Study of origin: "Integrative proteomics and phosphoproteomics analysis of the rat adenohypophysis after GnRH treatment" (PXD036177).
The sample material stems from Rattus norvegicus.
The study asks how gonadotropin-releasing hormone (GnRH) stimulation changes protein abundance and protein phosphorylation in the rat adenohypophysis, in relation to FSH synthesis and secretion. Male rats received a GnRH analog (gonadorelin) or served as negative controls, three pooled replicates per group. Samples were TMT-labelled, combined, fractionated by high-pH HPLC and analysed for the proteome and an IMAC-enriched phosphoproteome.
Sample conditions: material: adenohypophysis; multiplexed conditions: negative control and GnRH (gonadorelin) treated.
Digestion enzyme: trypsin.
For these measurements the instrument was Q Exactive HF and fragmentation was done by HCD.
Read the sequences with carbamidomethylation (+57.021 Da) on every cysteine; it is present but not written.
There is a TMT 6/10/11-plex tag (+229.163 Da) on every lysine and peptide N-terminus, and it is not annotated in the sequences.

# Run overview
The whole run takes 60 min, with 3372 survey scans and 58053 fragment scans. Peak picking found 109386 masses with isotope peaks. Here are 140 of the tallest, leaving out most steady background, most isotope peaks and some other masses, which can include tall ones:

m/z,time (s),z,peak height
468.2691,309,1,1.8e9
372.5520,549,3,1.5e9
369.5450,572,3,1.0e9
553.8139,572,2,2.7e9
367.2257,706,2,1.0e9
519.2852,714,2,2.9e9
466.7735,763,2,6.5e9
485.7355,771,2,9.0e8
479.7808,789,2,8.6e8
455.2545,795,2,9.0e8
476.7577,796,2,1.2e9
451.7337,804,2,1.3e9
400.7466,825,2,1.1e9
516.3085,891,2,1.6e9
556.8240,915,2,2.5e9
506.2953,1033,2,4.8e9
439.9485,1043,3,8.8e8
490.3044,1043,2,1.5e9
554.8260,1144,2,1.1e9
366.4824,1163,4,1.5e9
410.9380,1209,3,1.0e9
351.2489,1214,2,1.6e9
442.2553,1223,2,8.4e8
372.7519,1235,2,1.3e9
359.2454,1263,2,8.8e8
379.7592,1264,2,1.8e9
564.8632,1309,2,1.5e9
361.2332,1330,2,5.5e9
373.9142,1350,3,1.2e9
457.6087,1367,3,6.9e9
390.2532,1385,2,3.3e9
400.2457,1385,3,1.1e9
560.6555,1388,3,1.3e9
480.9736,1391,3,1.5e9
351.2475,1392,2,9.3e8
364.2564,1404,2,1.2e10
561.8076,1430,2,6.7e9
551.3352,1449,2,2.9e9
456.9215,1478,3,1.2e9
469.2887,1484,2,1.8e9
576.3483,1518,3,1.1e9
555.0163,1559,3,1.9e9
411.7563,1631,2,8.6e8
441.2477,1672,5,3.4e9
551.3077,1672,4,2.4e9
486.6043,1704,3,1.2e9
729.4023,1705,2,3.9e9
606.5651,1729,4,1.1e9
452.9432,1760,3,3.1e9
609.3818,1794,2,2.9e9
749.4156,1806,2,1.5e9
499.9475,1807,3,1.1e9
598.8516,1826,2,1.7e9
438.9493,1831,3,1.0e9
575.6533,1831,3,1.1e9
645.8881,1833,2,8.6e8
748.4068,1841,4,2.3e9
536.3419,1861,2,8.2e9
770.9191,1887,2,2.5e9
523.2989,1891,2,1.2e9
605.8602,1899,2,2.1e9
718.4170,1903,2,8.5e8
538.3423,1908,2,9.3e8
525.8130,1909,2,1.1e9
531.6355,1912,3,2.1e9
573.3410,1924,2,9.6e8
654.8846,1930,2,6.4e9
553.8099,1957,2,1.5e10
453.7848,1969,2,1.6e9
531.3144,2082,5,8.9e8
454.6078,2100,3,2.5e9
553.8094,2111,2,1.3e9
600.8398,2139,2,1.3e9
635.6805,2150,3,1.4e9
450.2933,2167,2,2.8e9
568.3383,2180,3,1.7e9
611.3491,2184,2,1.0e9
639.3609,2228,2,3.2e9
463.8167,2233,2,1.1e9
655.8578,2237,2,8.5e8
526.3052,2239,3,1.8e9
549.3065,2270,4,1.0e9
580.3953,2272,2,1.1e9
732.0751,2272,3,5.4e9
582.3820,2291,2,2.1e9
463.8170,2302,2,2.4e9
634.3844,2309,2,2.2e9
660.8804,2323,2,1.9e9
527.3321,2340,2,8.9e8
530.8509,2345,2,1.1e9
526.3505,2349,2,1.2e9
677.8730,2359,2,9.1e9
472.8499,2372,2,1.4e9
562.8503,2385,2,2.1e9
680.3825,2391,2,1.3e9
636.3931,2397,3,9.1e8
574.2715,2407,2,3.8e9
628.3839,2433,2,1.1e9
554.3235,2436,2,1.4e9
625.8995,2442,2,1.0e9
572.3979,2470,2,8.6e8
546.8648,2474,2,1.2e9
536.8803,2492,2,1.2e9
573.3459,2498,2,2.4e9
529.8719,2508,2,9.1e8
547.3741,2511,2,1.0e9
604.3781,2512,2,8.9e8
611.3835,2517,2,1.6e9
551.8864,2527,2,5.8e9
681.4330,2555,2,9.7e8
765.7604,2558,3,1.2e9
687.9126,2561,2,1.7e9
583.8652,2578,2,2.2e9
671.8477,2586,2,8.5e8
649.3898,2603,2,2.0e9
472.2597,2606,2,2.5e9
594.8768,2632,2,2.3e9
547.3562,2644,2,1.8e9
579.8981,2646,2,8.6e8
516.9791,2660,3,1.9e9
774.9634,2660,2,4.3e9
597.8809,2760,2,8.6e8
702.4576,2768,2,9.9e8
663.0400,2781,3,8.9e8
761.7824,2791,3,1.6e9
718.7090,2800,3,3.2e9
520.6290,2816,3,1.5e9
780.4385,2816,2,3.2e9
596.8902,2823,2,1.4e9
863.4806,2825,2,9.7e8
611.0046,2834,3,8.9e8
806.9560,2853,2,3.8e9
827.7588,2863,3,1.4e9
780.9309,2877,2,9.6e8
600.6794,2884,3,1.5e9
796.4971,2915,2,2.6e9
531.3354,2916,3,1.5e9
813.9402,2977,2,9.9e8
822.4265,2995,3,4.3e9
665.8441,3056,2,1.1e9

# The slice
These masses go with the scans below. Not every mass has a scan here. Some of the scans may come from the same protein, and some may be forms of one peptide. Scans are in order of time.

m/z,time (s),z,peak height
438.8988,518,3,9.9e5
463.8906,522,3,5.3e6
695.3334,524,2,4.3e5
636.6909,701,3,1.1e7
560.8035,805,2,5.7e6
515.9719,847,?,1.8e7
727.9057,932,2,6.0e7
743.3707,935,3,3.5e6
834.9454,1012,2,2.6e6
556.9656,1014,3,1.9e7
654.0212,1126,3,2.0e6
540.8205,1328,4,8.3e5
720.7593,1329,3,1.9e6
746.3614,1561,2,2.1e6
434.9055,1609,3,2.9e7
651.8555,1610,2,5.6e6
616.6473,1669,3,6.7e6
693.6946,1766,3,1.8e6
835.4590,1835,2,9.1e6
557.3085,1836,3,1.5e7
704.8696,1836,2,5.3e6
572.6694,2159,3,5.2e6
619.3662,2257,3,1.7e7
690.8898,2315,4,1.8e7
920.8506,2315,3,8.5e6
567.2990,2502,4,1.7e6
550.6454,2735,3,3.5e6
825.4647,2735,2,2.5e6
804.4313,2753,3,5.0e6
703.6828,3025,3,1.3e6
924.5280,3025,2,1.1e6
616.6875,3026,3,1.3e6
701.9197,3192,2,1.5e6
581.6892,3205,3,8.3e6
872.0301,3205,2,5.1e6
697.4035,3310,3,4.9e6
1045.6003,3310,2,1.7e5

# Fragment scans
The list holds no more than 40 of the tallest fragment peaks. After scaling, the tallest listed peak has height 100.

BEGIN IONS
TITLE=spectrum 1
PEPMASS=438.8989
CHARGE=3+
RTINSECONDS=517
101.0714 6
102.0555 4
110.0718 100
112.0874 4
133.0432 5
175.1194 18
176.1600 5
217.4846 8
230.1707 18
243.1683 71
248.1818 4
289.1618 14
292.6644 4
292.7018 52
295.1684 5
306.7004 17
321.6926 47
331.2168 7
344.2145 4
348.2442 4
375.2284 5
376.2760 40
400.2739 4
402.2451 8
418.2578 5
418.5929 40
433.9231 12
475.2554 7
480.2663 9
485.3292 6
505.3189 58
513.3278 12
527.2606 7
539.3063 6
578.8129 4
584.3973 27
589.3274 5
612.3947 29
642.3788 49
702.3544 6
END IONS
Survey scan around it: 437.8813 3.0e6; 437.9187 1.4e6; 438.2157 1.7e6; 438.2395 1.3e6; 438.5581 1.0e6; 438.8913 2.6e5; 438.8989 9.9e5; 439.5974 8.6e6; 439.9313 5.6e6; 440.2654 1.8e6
Assigned peaks:
ion	m/z
y1 +R	175.1194
y3 +QV	402.2451
y4 +H	539.3063
b2 +AV	400.2739
Imm-Q	101.0714
Imm-E	102.0555
Imm-H	110.0718
Imm-R-17	112.0874
Imm-C(cam)	133.0432
whole tag	230.1707
What it could be:
#1 AVCSEHQVR (very weak)
From: protein disulfide-isomerase (Txndc5, A0ABK0M279), if the peptide is right

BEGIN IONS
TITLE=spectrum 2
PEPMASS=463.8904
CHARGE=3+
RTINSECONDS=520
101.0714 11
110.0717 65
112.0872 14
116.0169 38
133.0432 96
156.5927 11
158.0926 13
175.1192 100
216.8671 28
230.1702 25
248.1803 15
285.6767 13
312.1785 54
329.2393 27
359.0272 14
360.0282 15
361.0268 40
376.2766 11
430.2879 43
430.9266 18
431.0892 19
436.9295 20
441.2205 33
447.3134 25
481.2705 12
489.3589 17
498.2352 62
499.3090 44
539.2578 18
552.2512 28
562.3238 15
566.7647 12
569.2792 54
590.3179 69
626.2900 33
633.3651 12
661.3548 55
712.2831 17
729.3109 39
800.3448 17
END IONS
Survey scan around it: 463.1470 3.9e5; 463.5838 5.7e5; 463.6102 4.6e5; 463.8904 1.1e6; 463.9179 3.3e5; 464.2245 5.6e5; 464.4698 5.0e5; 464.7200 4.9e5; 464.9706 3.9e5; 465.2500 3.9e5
Assigned peaks:
ion	m/z
y1 +R	175.1192
y2 +H	312.1785
y2^2	156.5927
y3 +E	441.2205
y4 +Q	569.2792
y5 +C	729.3109
y6 +A	800.3448
b1 +V	329.2393
b2 +T	430.2879
b3 +C	590.3179
b4 +A	661.3548
y1-17	158.0926
y4-17	552.2512
y5-17	712.2831
a3	562.3238
Imm-Q	101.0714
Imm-H	110.0717
Imm-R-17	112.0872
Imm-C(cam)	133.0432
whole tag	230.1702
What it could be:
#1 VTCACQEHR (very strong)
From: Ras-related protein Rab-34 (Rab34, Q5U1Y1)

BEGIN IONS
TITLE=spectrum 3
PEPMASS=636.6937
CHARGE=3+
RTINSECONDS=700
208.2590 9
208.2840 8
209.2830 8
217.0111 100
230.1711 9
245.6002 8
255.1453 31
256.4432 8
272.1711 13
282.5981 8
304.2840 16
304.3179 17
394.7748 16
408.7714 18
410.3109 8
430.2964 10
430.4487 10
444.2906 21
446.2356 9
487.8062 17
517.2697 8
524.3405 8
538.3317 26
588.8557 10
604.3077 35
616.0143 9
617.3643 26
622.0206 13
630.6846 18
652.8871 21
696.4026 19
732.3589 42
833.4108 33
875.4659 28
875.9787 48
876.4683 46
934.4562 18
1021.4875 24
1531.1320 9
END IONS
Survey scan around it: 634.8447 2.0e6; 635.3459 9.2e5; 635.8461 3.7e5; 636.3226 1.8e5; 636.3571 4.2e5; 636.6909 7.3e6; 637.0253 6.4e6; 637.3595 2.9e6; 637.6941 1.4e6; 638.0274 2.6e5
Assigned peaks:
ion	m/z
y2 +PR	272.1711
y4 +SS	446.2356
y5 +A	517.2697
y6 +S	604.3077
y8 +GA	732.3589
y9 +T	833.4108
y10 +T	934.4562
y11 +S	1021.4875
b4^2	408.7714
b5^2 +A	444.2906
b6^2 +S	487.8062
b7^2 +T	538.3317
b8^2 +T	588.8557
b9^2 +G	617.3643
b10^2 +A	652.8871
b11^2 +S	696.4026
y2-17	255.1453
parent-18^3	630.6846
whole tag	230.1711
What it could be:
#1 KGTAASTTGASASSPR (very strong)
From: Treacle ribosome biogenesis factor 1 (Tcof1, D4A206)

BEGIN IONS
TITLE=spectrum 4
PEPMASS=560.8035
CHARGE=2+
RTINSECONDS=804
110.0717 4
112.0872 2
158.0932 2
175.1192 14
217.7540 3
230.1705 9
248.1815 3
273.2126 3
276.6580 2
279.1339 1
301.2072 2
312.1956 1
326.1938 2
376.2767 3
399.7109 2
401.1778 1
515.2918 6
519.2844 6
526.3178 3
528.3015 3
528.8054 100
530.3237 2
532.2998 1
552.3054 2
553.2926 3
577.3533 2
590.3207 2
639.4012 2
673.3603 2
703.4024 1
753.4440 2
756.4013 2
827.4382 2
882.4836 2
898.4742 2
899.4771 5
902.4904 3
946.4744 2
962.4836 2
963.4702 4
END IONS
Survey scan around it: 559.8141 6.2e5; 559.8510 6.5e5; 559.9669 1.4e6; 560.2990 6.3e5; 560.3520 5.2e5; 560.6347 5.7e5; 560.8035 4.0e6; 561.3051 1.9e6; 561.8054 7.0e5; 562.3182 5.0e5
Assigned peaks:
ion	m/z
y1 +R	175.1192
y6	673.3603
b1 +A	301.2072
b3 +M[Oxidation]A	519.2844
b4 +A	590.3207
b5 +I	703.4024
b7 +NE	946.4744
y1-17	158.0932
y3-17	401.1778
y7-64	756.4013
b4-64	526.3178
b5-64	639.4012
b6-64	753.4440
b7-64	882.4836
a1	273.2126
parent-64^2	528.8054
Imm-R-17	112.0872
whole tag	230.1705
What it could be:
#1 AM[Oxidation]AAINER (very strong)
From: Malic enzyme (Me2, A0A0G2K502)

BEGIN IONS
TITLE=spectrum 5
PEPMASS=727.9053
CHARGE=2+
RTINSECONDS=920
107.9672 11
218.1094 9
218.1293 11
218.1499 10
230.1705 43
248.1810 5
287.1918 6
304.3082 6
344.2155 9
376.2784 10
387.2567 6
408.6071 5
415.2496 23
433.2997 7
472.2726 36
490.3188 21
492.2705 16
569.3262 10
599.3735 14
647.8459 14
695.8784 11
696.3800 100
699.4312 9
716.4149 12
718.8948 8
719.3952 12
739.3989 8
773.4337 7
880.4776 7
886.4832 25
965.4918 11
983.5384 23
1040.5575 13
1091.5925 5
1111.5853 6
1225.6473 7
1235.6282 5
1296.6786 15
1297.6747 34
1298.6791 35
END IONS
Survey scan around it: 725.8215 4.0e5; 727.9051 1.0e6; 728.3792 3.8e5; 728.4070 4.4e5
Assigned peaks:
ion	m/z
y8	1040.5575
y9 +A	1111.5853
b1 +G	287.1918
b2 +G	344.2155
b3 +A	415.2496
a3	387.2567
parent-18^2	718.8948
parent-17^2	719.3952
whole tag	230.1705
What it could be:
#1 GGALQRTTEHR (very weak)
From: Lysine-specific demethylase 4B (Kdm4b, M0RB75), if the peptide is right

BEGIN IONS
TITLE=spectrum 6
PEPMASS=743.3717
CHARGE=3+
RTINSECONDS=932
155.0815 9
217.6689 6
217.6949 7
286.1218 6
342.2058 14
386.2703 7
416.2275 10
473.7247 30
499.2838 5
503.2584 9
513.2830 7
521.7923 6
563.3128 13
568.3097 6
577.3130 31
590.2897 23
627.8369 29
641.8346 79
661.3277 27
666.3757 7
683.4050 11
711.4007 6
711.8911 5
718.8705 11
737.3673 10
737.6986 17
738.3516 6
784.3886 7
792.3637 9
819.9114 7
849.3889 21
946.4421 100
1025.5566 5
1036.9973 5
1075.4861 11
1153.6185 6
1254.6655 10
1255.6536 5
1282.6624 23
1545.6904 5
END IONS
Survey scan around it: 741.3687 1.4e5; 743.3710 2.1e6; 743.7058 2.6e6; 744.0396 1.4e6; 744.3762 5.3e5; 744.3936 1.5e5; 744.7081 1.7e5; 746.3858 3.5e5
Assigned peaks:
ion	m/z
y4	416.2275
y5 +S	503.2584
y6 +S	590.2897
y7 +A	661.3277
y8 +M	792.3637
y9 +G	849.3889
y10 +P	946.4421
y10^2	473.7247
y11 +E	1075.4861
y16	1545.6904
b1 +R	386.2703
b4 +PAE	683.4050
b4^2	342.2058
b8	1025.5566
b8^2	513.2830
b9 +Q	1153.6185
b9^2	577.3130
b10 +E	1282.6624
b10^2	641.8346
b12^2 +PG	718.8705
b13^2 +M	784.3886
b14^2 +A	819.9114
b4-17	666.3757
b9-18^2	568.3097
a10	1254.6655
parent-18^3	737.3673
parent-17^3	737.6986
internal-PG	155.0815
internal-PGM	286.1218
What it could be:
#1 RPAEPGTSQEPGMASSPSGR (very strong)
From: ATP-binding cassette sub-family A member 2 (Abca2, Q9ESR9)

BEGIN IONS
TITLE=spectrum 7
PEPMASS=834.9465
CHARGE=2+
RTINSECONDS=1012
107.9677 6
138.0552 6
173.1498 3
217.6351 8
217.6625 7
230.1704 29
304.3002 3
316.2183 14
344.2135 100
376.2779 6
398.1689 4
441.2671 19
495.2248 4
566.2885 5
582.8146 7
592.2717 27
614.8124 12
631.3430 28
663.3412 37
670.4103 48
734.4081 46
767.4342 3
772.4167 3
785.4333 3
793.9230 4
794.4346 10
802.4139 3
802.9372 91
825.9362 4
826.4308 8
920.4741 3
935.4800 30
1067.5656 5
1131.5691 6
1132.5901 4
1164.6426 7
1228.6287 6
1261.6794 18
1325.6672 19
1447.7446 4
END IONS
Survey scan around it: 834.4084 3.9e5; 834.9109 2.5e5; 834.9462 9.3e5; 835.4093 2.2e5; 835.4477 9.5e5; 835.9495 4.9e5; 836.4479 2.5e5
Assigned peaks:
ion	m/z
y1 +K	376.2779
y4 +PNM[Oxidation]	734.4081
y6 +AD	920.4741
y8 +PN	1131.5691
y8^2	566.2885
y9 +P	1228.6287
y9^2	614.8124
y10 +P	1325.6672
y10^2	663.3412
b1 +N	344.2135
b2 +P	441.2671
b7	935.4800
y4-64	670.4103
y5-64	785.4333
y8-64	1067.5656
y9-64^2	582.8146
y10-64	1261.6794
y10-64^2	631.3430
a1	316.2183
parent-18^2	825.9362
parent-17^2	826.4308
internal-PNAD	398.1689
internal-PPNAD	495.2248
internal-PPPNAD	592.2717
whole tag	230.1704
What it could be:
#1 NPPPNADPNM[Oxidation]K (very strong)
From: Far upstream element-binding protein 1 (Fubp1, Q32PX7)

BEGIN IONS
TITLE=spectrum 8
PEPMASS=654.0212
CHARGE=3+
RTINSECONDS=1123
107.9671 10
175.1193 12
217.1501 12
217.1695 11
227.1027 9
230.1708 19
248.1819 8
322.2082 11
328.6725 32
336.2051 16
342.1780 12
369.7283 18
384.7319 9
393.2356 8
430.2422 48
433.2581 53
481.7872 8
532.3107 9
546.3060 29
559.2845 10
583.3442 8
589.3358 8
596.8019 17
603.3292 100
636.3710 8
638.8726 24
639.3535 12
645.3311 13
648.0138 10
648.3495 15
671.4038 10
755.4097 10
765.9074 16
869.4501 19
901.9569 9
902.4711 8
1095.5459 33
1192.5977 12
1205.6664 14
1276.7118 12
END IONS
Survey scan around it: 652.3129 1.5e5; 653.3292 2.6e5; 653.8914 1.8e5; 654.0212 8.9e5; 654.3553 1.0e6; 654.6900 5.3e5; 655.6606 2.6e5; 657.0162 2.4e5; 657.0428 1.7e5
Assigned peaks:
ion	m/z
y1 +R	175.1193
y4 +APS	430.2422
y5 +E	559.2845
y6^2 +P	328.6725
y7 +V	755.4097
y8 +N	869.4501
y10 +PE	1095.5459
y11 +P	1192.5977
y11^2	596.8019
y12^2 +P	645.3311
b4	671.4038
b4^2	336.2051
b5^2 +P	384.7319
b6^2 +P	433.2581
b7^2 +P	481.7872
b8^2 +E	546.3060
b9^2 +N	603.3292
b12^2 +VPE	765.9074
y3-17	342.1780
parent-18^3	648.0138
parent-17^3	648.3495
internal-PE	227.1027
whole tag	230.1708
What it could be:
#1 RPTSPPPENVPEAPSR (very strong)
From: exodeoxyribonuclease III (Trex1, F7F432)

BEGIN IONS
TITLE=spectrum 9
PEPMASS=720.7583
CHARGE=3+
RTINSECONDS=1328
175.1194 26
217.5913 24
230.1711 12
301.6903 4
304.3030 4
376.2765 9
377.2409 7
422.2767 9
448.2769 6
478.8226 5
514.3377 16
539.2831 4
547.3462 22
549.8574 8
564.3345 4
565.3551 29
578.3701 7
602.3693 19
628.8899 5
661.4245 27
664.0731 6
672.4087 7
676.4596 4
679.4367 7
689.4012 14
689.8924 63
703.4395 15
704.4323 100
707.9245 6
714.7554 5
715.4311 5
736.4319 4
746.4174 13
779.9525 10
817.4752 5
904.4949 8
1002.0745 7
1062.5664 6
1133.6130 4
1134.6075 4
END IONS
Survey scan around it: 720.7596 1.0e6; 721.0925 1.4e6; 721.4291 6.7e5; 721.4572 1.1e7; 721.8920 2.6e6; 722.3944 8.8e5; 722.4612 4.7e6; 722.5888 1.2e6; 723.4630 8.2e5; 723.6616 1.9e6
Assigned peaks:
ion	m/z
y1 +K	376.2765
y3 +PE	602.3693
y3^2	301.6903
y4 +S	689.4012
y5 +G	746.4174
y7 +SA	904.4949
y9 +GT	1062.5664
y10 +A	1133.6130
b3^2 +KQQ	422.2767
b4^2 +L	478.8226
b5^2 +A	514.3377
b6^2 +A	549.8574
b7^2 +G	578.3701
b8^2 +T	628.8899
b9^2 +S	672.4087
b10^2 +A	707.9245
b11^2 +G	736.4319
b12^2 +S	779.9525
parent-18^3	714.7554
whole tag	230.1711
y10+i	1134.6075
What it could be:
#1 KQQLAAGTSAGSPEK (very strong)
From: Treacle ribosome biogenesis factor 1 (Tcof1, D4A206)

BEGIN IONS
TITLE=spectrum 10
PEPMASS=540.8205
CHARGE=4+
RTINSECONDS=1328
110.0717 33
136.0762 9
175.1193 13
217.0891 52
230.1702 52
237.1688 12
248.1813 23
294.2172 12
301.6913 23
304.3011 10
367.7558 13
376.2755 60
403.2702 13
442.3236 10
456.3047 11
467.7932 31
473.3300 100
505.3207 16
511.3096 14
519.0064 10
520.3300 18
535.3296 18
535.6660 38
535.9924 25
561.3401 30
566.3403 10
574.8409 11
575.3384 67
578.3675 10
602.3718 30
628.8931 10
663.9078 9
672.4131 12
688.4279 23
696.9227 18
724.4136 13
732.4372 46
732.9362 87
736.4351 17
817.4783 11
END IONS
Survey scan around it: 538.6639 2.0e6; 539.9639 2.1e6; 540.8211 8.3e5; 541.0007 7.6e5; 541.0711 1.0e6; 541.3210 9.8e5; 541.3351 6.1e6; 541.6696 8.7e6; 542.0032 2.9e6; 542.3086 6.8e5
The same neutral mass as scan 9, at another charge and at about the same time. The peaks in common include that scan's b7^2, b8^2, b9^2, b11^2, y1, y3 and y3^2.
Assigned peaks:
ion	m/z
y1 +K	376.2755
y2 +E	505.3207
y3 +P	602.3718
y3^2	301.6913
b1^2 +K	294.2172
b7^2	578.3675
b8^2 +T	628.8931
b9^2 +S	672.4131
b11^2 +AG	736.4351
whole tag	230.1702
What it could be:
#1 KQQLAAGTSAGSPEK (very strong)
From: Treacle ribosome biogenesis factor 1 (Tcof1, D4A206)

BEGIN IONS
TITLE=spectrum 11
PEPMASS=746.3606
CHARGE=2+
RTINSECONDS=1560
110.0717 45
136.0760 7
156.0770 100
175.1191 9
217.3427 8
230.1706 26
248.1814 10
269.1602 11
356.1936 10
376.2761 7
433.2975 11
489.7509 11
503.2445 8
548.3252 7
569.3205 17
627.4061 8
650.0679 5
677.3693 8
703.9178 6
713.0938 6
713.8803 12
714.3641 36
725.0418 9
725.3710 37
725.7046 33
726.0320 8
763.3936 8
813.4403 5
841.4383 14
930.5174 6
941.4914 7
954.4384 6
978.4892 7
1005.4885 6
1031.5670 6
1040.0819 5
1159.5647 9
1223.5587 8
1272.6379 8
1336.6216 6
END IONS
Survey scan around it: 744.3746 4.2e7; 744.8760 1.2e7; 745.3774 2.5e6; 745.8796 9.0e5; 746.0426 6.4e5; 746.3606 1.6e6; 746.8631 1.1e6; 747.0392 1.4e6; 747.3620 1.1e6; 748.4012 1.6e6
Assigned peaks:
ion	m/z
y1 +H	156.0770
y2 +I	269.1602
y3 +S	356.1936
b5	763.3936
b7 +QN	1005.4885
b9 +MS	1223.5587
b7-64	941.4914
b9-64	1159.5647
parent-64^2	714.3641
Imm-H	110.0717
whole tag	230.1706
What it could be:
#1 LESGM[Oxidation]QNMSIH (very strong)
From: Keratin, type II cytoskeletal 8 (Krt8, Q10758) (or a close relative)

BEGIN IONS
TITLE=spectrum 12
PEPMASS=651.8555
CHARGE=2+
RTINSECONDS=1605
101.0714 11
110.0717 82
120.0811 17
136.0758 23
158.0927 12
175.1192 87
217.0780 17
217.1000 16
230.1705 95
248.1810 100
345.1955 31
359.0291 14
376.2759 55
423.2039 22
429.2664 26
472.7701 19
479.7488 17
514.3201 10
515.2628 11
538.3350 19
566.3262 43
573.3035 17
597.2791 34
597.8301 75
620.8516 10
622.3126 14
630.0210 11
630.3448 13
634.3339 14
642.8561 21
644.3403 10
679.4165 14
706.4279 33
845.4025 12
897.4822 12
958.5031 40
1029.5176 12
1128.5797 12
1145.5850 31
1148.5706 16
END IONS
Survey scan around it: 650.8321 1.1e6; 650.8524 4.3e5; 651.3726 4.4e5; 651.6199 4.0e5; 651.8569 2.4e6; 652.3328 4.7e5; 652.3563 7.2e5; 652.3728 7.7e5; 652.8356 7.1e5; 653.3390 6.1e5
Assigned peaks:
ion	m/z
y1 +R	175.1192
y6	706.4279
y8 +HD	958.5031
b1 +D	345.1955
b3 +HD	597.2791
b5 +TF	845.4025
b5^2	423.2039
b6^2 +L	479.7488
b7 +A	1029.5176
b7^2	515.2628
b8 +V	1128.5797
y1-17	158.0927
parent-18^2	642.8561
Imm-H	110.0717
Imm-F	120.0811
whole tag	230.1705
What it could be:
#1 DHDTFLAVR (very strong)
From: Lman2 protein (Lman2, B0BNG3)

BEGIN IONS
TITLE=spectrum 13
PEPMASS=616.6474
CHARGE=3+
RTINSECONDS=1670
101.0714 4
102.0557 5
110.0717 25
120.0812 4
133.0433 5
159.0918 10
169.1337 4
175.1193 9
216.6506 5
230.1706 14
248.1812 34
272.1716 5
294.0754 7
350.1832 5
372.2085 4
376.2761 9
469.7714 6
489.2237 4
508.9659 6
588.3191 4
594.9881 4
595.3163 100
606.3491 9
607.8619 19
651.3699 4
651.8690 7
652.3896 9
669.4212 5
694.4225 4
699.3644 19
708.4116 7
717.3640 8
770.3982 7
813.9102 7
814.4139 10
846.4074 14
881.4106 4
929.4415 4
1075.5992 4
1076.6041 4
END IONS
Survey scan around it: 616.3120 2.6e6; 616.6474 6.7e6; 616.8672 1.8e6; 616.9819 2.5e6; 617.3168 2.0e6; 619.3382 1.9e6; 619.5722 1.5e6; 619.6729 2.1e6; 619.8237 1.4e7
Assigned peaks:
ion	m/z
y1 +R	175.1193
y2 +P	272.1716
y6	669.4212
b3 +EQT	588.3191
b4 +E	717.3640
b5 +E	846.4074
y6-17	652.3896
b6-64	929.4415
parent-64^3	595.3163
Imm-Q	101.0714
Imm-E	102.0557
Imm-W	159.0918
whole tag	230.1706
What it could be:
#1 EQTEEM[Oxidation]WGALRPR (very strong)
From: Di-N-acetylchitobiase (Ctbs, Q01460)

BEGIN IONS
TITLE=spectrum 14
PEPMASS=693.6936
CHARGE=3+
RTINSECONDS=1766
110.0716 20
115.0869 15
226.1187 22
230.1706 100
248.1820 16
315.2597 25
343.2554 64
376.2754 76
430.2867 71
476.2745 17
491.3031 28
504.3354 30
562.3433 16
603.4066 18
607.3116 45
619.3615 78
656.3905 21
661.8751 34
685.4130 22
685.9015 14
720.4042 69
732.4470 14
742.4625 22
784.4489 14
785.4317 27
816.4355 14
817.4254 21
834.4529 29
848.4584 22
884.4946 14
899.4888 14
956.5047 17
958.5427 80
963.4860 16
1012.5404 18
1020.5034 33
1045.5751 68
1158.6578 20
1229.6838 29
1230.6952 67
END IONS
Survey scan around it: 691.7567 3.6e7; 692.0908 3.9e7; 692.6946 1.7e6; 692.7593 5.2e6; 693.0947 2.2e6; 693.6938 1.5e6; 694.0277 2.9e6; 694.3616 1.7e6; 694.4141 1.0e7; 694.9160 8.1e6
Assigned peaks:
ion	m/z
y1 +K	376.2754
y2 +D	491.3031
y3 +A	562.3433
y4 +G	619.3615
y6 +NT	834.4529
b2 +M[Oxidation]V	476.2745
b3 +M	607.3116
b4 +I	720.4042
b5 +Q	848.4584
b6 +D	963.4860
b7 +G	1020.5034
y6-18	816.4355
y6-17	817.4254
b6-64	899.4888
b7-64	956.5047
whole tag	230.1706
What it could be:
#1 M[Oxidation]VMIQDGPQNTGADK (strong)
From: Far upstream element-binding protein 1 (Fubp1, Q32PX7)

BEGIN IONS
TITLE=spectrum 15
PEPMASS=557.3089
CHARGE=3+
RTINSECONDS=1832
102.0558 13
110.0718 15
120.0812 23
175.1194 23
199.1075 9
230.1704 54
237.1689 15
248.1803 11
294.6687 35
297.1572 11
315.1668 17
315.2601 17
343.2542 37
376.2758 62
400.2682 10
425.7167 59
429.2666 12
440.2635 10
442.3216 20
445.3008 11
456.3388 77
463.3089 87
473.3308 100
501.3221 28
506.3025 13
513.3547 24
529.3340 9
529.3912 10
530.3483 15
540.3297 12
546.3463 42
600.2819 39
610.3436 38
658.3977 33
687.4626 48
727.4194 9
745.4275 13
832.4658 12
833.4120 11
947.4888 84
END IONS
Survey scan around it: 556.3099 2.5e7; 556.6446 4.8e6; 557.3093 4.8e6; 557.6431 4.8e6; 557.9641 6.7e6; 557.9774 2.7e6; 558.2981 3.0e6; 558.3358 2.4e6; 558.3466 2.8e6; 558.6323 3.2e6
Assigned peaks:
ion	m/z
y1 +K	376.2758
y2 +S	463.3089
y3 +M[Oxidation]	610.3436
b1 +L	343.2542
b2 +V	442.3216
b4 +SE	658.3977
b5 +S	745.4275
b6 +S	832.4658
b7 +D	947.4888
y2-18	445.3008
y3-64	546.3463
b5-18	727.4194
a1	315.2601
Imm-E	102.0558
whole tag	230.1704
What it could be:
#1 LVSESSDIM[Oxidation]SK (very strong)
From: Keratin, type II cytoskeletal 8 (Krt8, Q10758) (or a close relative)

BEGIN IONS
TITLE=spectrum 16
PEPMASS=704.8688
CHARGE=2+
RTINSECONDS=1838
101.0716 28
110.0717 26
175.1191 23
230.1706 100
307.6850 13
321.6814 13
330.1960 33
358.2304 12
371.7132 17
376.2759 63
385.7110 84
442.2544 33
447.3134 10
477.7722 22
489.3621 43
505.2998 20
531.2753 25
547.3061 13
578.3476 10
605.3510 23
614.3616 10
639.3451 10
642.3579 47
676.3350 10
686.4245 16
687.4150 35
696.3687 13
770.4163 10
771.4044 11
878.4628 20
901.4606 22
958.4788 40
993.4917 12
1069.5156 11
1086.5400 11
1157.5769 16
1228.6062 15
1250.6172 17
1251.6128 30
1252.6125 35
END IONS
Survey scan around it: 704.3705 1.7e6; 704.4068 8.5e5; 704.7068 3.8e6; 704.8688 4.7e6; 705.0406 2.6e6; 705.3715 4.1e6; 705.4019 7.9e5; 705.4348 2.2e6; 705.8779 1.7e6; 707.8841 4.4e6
Assigned peaks:
ion	m/z
y1 +K	376.2759
y2 +A	447.3134
y3 +M	578.3476
y6 +GNE	878.4628
y7 +D	993.4917
b2 +WD	531.2753
whole tag	230.1706
What it could be:
#1 WDGNEMAK (very strong)
From: BRISC and BRCA1-A complex member 2 (Babam2, Q6P7Q1)

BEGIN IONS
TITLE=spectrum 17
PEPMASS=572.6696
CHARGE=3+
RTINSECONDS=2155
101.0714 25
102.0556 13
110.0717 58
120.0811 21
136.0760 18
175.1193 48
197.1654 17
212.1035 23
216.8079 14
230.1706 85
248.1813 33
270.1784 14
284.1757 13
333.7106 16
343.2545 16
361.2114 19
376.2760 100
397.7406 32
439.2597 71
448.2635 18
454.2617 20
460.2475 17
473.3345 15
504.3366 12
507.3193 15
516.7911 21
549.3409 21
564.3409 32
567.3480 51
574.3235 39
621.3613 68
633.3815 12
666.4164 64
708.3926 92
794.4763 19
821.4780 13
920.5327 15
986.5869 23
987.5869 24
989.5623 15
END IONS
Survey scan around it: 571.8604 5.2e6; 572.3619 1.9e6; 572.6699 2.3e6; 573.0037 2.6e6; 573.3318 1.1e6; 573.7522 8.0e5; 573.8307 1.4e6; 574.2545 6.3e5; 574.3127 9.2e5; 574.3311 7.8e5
Assigned peaks:
ion	m/z
y1 +K	376.2760
y2 +M	507.3193
y3 +G	564.3409
y4 +G	621.3613
y5 +S	708.3926
y6 +L	821.4780
b2 +HS	454.2617
b3 +L	567.3480
b3^2	284.1757
b4 +V	666.4164
b4^2	333.7106
b5 +Q	794.4763
b5^2	397.7406
b6^2 +T	448.2635
y8-18^2	516.7911
b3-18	549.3409
b6-18^2	439.2597
Imm-Q	101.0714
Imm-H	110.0717
whole tag	230.1706
What it could be:
#1 HSLVQTLSGGMK (very strong)
From: ATP-binding cassette sub-family A member 2 (Abca2, Q9ESR9)

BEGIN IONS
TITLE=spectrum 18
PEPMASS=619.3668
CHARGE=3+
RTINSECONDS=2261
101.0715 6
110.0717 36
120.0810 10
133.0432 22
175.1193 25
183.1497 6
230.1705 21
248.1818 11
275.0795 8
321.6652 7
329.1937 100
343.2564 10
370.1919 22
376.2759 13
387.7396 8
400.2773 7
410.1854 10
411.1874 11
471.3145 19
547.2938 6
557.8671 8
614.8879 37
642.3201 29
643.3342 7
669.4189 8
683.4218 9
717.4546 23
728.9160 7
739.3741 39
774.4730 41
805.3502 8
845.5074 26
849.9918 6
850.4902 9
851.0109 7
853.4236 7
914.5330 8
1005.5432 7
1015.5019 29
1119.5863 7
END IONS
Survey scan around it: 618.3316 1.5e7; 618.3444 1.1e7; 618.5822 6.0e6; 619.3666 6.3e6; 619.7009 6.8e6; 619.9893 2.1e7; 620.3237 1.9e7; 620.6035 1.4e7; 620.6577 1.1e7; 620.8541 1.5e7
Assigned peaks:
ion	m/z
y1 +R	175.1193
y10^2	728.9160
b2 +GI	400.2773
Imm-Q	101.0715
whole tag	230.1705
What it could be:
#1 GIPWKDEAQVVR (weak)
From: ATP-binding cassette sub-family A member 2 (Abca2, Q9ESR9), if the peptide is right
Looks chimeric with: IQFVGACNPPTDPGR/3 at m/z 619.99, with y3 329.1937, b2 471.3145, y6 642.3201, b4 717.4546, y7 739.3741, b5 774.4730, b6 845.5074, b7 1005.5432, b8 1119.5863

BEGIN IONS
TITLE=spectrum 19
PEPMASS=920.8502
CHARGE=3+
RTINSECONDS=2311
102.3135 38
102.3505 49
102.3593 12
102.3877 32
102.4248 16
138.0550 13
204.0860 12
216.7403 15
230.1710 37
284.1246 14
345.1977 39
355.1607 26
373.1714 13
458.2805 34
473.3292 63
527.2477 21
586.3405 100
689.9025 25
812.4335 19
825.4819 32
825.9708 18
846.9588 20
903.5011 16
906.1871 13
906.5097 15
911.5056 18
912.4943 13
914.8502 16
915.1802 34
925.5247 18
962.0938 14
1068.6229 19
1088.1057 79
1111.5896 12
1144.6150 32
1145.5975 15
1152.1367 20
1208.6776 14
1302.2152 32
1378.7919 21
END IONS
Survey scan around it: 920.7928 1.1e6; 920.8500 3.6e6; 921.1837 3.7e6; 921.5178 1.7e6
Assigned peaks:
ion	m/z
y2 +PK	473.3292
y8	1068.6229
y11 +PGR	1378.7919
y11^2	689.9025
y14^2 +ATV	825.4819
y16^2 +AE	925.5247
y19^2 +PEV	1088.1057
y20^2 +Q	1152.1367
y21^2 +I	1208.6776
b1 +D	345.1977
b2 +I	458.2805
b3 +Q	586.3405
b5 +PE	812.4335
b6 +V	911.5056
b8 +AE	1111.5896
b14^2	846.9588
b20^2	1144.6150
parent-18^3	914.8502
parent-17^3	915.1802
internal-QPE	355.1607
internal-AEAT	373.1714
whole tag	230.1710
What it could be:
#1 DIQPEVAEATVPGRPGAELQPK (strong)
From: Mitochondrial proton/calcium exchanger protein (Letm1, Q5XIN6)

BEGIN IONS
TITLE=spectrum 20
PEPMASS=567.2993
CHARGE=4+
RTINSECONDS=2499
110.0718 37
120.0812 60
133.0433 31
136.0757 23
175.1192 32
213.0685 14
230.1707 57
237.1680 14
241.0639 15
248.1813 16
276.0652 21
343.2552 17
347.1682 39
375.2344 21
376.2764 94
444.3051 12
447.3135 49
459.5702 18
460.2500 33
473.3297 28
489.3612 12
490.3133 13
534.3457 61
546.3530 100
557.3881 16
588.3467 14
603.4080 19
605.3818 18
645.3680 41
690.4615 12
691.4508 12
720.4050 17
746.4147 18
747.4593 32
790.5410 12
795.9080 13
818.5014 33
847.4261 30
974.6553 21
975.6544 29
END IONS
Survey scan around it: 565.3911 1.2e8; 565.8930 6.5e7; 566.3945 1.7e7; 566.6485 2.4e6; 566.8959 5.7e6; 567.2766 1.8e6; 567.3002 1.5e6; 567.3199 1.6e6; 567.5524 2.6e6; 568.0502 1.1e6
Assigned peaks:
ion	m/z
y1 +R	175.1192
y3 +GD	347.1682
y4 +L	460.2500
b2 +TI	444.3051
b3 +L	557.3881
b13^2	847.4261
Imm-H	110.0718
whole tag	230.1707
What it could be:
#1 TILLSTHHMDEADLLGDR (moderate)
#2 TIILSTHHMDEADILGDR (very weak)
These differ only by I and L, which have the same mass.
From: ATP-binding cassette sub-family A member 2 (Abca2, Q9ESR9)

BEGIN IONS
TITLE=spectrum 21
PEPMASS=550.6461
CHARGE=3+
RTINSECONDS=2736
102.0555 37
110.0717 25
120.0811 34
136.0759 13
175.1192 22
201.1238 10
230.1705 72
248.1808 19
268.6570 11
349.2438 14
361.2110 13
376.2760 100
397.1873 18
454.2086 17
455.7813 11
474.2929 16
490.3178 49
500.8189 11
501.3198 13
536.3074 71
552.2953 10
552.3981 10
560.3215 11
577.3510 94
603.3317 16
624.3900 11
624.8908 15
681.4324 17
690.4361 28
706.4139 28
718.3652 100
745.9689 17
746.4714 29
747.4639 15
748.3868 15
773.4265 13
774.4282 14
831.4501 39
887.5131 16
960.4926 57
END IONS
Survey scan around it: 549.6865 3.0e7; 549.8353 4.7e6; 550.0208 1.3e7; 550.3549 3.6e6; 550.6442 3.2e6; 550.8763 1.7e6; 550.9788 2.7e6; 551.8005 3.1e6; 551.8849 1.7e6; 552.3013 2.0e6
Assigned peaks:
ion	m/z
y1 +K	376.2760
y2 +N	490.3178
y3 +S	577.3510
y4 +L	690.4361
b1 +M	361.2110
b2 +I	474.2929
b3 +E	603.3317
b4 +D	718.3652
b5 +L	831.4501
b6 +E	960.4926
y3-17	560.3215
internal-LS	201.1238
Imm-E	102.0555
whole tag	230.1705
What it could be:
#1 MIEDLELSNK (very strong)
From: ATP-binding cassette sub-family A member 2 (Abca2, Q9ESR9)

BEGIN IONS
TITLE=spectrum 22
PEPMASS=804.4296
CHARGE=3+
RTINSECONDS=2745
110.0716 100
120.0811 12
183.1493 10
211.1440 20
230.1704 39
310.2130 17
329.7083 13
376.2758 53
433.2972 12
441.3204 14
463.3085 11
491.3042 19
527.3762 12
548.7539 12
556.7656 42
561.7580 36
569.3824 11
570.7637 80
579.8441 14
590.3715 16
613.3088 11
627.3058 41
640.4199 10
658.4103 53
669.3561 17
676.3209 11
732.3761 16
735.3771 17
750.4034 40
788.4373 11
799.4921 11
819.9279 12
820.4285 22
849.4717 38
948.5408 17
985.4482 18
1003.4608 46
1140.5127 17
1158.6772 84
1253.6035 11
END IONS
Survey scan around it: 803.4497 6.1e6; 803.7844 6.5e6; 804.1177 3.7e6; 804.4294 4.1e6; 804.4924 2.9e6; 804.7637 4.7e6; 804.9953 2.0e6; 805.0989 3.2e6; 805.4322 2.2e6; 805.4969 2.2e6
Assigned peaks:
ion	m/z
y1 +K	376.2758
y2 +D	491.3042
y3 +V	590.3715
y4 +C	750.4034
y5 +V	849.4717
y6 +V	948.5408
y8 +PL	1158.6772
y8^2	579.8441
b4	676.3209
b7 +EPT	1003.4608
b8 +H	1140.5127
b8^2	570.7637
b9 +L	1253.6035
b9^2	627.3058
b11^2 +PL	732.3761
b7-18	985.4482
b8-18^2	561.7580
internal-LP-28	183.1493
internal-LP	211.1440
internal-PLV	310.2130
Imm-H	110.0716
whole tag	230.1704
What it could be:
#1 GMEEEPTHLPLVVCVDK (very strong)
From: ATP-binding cassette sub-family A member 2 (Abca2, Q9ESR9)

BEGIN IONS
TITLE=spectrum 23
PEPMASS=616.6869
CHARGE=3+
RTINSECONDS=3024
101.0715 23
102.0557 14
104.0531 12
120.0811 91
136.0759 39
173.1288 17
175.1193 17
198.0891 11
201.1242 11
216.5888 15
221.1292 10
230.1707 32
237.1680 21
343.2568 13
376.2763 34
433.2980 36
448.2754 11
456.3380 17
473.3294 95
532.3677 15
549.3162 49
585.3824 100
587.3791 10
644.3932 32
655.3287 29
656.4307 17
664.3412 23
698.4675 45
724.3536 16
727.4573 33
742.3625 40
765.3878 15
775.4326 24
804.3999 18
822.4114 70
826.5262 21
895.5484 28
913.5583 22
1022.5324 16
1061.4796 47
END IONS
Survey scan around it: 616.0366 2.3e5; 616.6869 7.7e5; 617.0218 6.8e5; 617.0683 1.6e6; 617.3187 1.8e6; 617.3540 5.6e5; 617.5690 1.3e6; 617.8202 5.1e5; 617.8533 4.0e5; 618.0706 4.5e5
Assigned peaks:
ion	m/z
y1 +R	175.1193
y4 +NFL	549.3162
y5 +N[Deamidated]	664.3412
y6 +T	765.3878
y7 +G	822.4114
y9 +SI	1022.5324
b1 +L	343.2568
b2 +L	456.3380
b3 +E	585.3824
b4 +L	698.4675
b5 +Q	826.5262
b6 +S	913.5583
y7-18	804.3999
b6-18	895.5484
internal-SI-28	173.1288
internal-SI	201.1242
Imm-Q	101.0715
Imm-E	102.0557
Imm-F	120.0811
whole tag	230.1707
What it could be:
#1 LLELQSIGTN[Deamidated]NFLR (very strong)
From: Mitochondrial proton/calcium exchanger protein (Letm1, Q5XIN6)

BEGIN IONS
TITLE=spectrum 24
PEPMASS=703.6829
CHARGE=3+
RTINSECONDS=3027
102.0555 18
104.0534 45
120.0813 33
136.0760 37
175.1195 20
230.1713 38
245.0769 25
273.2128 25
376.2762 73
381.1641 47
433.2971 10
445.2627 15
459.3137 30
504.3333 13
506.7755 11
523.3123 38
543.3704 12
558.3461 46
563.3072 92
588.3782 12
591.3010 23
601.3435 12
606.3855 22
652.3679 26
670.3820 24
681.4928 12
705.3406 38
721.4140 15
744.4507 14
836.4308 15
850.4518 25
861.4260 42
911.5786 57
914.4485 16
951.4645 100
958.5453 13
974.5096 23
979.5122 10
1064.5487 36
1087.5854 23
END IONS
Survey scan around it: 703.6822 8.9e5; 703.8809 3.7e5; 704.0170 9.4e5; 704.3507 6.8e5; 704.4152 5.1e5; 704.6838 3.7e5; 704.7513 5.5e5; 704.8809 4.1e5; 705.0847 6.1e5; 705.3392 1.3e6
Assigned peaks:
ion	m/z
y1 +K	376.2762
y2 +M[Oxidation]	523.3123
y3 +F	670.3820
y5 +DE	914.4485
b2 +SQ	445.2627
b3 +L	558.3461
b4 +Y	721.4140
b5 +D	836.4308
b6 +D	951.4645
b7 +L	1064.5487
y2-64	459.3137
y3-64	606.3855
y3-18	652.3679
y5-64	850.4518
internal-DE	245.0769
Imm-E	102.0555
Imm-M	104.0534
Imm-F	120.0813
Imm-Y	136.0760
whole tag	230.1713
What it could be:
#1 SQLYDDLMDEFM[Oxidation]K (very strong)
From: Malic enzyme (Me2, A0A0G2K502)

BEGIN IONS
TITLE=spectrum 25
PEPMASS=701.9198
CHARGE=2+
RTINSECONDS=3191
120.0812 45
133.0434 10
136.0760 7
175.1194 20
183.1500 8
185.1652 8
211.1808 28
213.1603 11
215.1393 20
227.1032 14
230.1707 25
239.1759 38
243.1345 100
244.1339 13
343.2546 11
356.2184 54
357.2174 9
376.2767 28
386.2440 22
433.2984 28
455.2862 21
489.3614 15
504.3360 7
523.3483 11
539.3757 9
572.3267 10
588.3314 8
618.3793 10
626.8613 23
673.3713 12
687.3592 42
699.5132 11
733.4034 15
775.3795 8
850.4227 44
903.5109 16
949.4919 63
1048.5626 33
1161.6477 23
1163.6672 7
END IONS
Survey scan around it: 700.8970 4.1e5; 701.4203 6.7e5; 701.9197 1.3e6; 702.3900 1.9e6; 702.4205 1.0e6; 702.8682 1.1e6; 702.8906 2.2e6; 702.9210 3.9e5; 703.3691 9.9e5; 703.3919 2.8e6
Assigned peaks:
ion	m/z
y1 +R	175.1194
b3 +MVQ	588.3314
whole tag	230.1707
What it could be:
#1 MVQALTELLR (weak)
From: Histone-lysine N-methyltransferase 2B (Kmt2b, A0A0G2K1E3), if the peptide is right

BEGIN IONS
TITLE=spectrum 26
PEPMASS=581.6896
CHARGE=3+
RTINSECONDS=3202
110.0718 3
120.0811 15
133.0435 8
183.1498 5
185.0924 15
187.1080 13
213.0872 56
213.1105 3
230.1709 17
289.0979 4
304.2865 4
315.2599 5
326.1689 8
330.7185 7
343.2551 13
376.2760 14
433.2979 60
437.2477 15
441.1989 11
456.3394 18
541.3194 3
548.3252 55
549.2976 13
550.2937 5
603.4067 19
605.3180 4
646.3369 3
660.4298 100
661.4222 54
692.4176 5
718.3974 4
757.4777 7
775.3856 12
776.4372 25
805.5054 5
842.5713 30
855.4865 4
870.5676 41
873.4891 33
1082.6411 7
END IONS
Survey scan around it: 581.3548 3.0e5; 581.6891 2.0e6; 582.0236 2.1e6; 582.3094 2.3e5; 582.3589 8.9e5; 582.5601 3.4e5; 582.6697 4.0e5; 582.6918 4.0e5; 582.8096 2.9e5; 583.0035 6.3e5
Assigned peaks:
ion	m/z
y1 +K	376.2760
y2 +G	433.2979
y3 +D	548.3252
y5 +DL	776.4372
y6 +P	873.4891
y6^2	437.2477
b1 +L	343.2551
b2 +L	456.3394
b3 +F	603.4067
b4 +G	660.4298
b5 +P	757.4777
b6 +L	870.5676
b8 +PD	1082.6411
y6-18	855.4865
a1	315.2599
a6	842.5713
internal-PD-28	185.0924
internal-PD	213.0872
internal-LPD	326.1689
internal-PDLD	441.1989
Imm-F	120.0811
whole tag	230.1709
What it could be:
#1 LLFGPLPDLDGK (very strong)
From: ATP-binding cassette sub-family A member 2 (Abca2, Q9ESR9)

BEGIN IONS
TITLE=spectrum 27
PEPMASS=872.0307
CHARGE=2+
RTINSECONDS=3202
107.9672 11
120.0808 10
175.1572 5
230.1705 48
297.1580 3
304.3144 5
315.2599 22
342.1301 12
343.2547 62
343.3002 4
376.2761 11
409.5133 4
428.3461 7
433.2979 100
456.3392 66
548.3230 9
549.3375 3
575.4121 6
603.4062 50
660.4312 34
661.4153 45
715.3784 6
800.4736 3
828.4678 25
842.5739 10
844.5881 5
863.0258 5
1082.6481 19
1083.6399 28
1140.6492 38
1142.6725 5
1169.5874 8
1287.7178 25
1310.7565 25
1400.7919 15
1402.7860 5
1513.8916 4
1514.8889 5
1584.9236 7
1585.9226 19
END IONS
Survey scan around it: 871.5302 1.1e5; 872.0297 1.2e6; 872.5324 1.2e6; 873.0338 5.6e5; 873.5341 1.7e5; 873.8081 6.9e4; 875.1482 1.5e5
The same neutral mass as scan 26, at another charge and at about the same time. Shared peaks include that scan's b1, b2, b3, b4, b8, y1, y2 and y3.
Assigned peaks:
ion	m/z
y1 +K	376.2761
y2 +G	433.2979
y3 +D	548.3230
y4 +L	661.4153
y9	1140.6492
y10 +F	1287.7178
y11 +L	1400.7919
b1 +L	343.2547
b2 +L	456.3392
b3 +F	603.4062
b4 +G	660.4312
b8	1082.6481
b10 +LD	1310.7565
a1	315.2599
a2	428.3461
a3	575.4121
parent-18^2	863.0258
Imm-F	120.0808
whole tag	230.1705
What it could be:
#1 LLFGPLPDLDGK (very strong)
From: ATP-binding cassette sub-family A member 2 (Abca2, Q9ESR9)

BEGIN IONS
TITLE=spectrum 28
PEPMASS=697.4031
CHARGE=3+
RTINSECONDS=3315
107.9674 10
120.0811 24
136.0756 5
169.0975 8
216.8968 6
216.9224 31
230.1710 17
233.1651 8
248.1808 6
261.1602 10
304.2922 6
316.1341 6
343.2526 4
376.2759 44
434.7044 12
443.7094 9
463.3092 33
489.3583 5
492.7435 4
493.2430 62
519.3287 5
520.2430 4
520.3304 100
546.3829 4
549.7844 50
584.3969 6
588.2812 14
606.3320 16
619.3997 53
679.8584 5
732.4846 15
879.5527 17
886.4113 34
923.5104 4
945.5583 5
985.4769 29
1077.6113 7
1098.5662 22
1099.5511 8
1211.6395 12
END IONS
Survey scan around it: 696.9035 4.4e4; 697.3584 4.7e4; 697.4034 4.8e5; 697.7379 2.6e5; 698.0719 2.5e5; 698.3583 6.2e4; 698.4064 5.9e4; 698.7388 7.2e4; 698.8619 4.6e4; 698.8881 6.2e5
Assigned peaks:
ion	m/z
y1 +K	376.2759
y2 +S	463.3092
y3 +G	520.3304
y4 +V	619.3997
y5 +L	732.4846
y6 +F	879.5527
b3 +END	588.2812
b6 +PSN	886.4113
b7 +V	985.4769
b8 +L	1098.5662
b9 +L	1211.6395
internal-LF-28	233.1651
internal-LF	261.1602
Imm-F	120.0811
whole tag	230.1710
What it could be:
#1 ENDPSNVLLFLVGSK (very strong)
From: Ras-related protein Rab-34 (Rab34, Q5U1Y1)

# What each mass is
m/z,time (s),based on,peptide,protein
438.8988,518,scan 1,AVCSEHQVR (only a guess),"Txndc5, if the peptide is right"
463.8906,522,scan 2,VTCACQEHR,Rab34
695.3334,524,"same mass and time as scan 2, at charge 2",VTCACQEHR,Rab34
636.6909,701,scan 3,KGTAASTTGASASSPR,Tcof1
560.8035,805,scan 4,AM[Oxidation]AAINER,Me2
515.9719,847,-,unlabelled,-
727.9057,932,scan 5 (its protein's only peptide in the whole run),GGALQRTTEHR (only a guess),"Kdm4b, if the peptide is right (rests on one peptide)"
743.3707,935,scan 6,RPAEPGTSQEPGMASSPSGR,Abca2
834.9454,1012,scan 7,NPPPNADPNM[Oxidation]K,Fubp1
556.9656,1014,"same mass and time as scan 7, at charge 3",NPPPNADPNM[Oxidation]K,Fubp1
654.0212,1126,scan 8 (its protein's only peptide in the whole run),RPTSPPPENVPEAPSR,Trex1 (rests on one peptide)
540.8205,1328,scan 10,KQQLAAGTSAGSPEK,Tcof1
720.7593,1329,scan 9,KQQLAAGTSAGSPEK,Tcof1
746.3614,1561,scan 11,LESGM[Oxidation]QNMSIH,Krt8 (or a close relative)
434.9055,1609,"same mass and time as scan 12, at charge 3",DHDTFLAVR,Lman2
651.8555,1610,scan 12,DHDTFLAVR,Lman2
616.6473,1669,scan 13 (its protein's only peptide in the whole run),EQTEEM[Oxidation]WGALRPR,Ctbs (rests on one peptide)
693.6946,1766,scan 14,M[Oxidation]VMIQDGPQNTGADK,Fubp1
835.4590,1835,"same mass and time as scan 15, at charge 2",LVSESSDIM[Oxidation]SK,Krt8 (or a close relative)
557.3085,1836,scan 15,LVSESSDIM[Oxidation]SK,Krt8 (or a close relative)
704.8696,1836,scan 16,WDGNEMAK,Babam2
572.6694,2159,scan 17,HSLVQTLSGGMK,Abca2
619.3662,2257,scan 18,GIPWKDEAQVVR (uncertain),"Abca2, if the peptide is right"
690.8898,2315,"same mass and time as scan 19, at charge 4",DIQPEVAEATVPGRPGAELQPK,Letm1
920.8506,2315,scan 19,DIQPEVAEATVPGRPGAELQPK,Letm1
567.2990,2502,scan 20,TILLSTHHMDEADLLGDR (I or L uncertain),Abca2
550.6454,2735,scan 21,MIEDLELSNK,Abca2
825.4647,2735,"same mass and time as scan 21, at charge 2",MIEDLELSNK,Abca2
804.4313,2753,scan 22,GMEEEPTHLPLVVCVDK,Abca2
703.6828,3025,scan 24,SQLYDDLMDEFM[Oxidation]K,Me2
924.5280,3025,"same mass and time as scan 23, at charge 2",LLELQSIGTN[Deamidated]NFLR,Letm1
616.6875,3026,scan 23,LLELQSIGTN[Deamidated]NFLR,Letm1
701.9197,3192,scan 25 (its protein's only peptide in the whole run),MVQALTELLR (uncertain),"Kmt2b, if the peptide is right (rests on one peptide)"
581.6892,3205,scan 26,LLFGPLPDLDGK,Abca2
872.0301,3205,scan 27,LLFGPLPDLDGK,Abca2
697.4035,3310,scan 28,ENDPSNVLLFLVGSK,Rab34
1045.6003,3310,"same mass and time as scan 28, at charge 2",ENDPSNVLLFLVGSK,Rab34

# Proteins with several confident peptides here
- Scans 2 and 28: 2 peptides of Ras-related protein Rab-34 (Rab34, Q5U1Y1). These scans cover residues 36-44 and 153-167 of its 259 residues.
- Scans 3, 9 and 10: 2 peptides of Treacle ribosome biogenesis factor 1 (Tcof1, D4A206). These scans cover residues 555-570 and 1243-1257 of its 1357 residues.
- Scans 4 and 24: 2 peptides of Malic enzyme (Me2, A0A0G2K502). These scans cover residues 242-254 and 420-427 of its 598 residues.
- Scans 6, 17, 20, 21, 22, 26 and 27: 6 peptides of ATP-binding cassette sub-family A member 2 (Abca2, Q9ESR9). These scans cover residues 192-203, 978-994, 1106-1115, 1117-1128, 1173-1190 and 1223-1242 of its 2434 residues. Scan 18 may belong here too.
- Scans 7 and 14: 2 peptides of Far upstream element-binding protein 1 (Fubp1, Q32PX7). These scans cover residues 214-228 and 410-420 of its 639 residues.
- Scans 11 and 15: 2 peptides of Keratin, type II cytoskeletal 8 (Krt8, Q10758). These scans cover residues 402-412 and 473-483 of its 483 residues.
- Scans 19 and 23: 2 peptides of Mitochondrial proton/calcium exchanger protein (Letm1, Q5XIN6). These scans cover residues 331-344 and 492-513 of its 739 residues.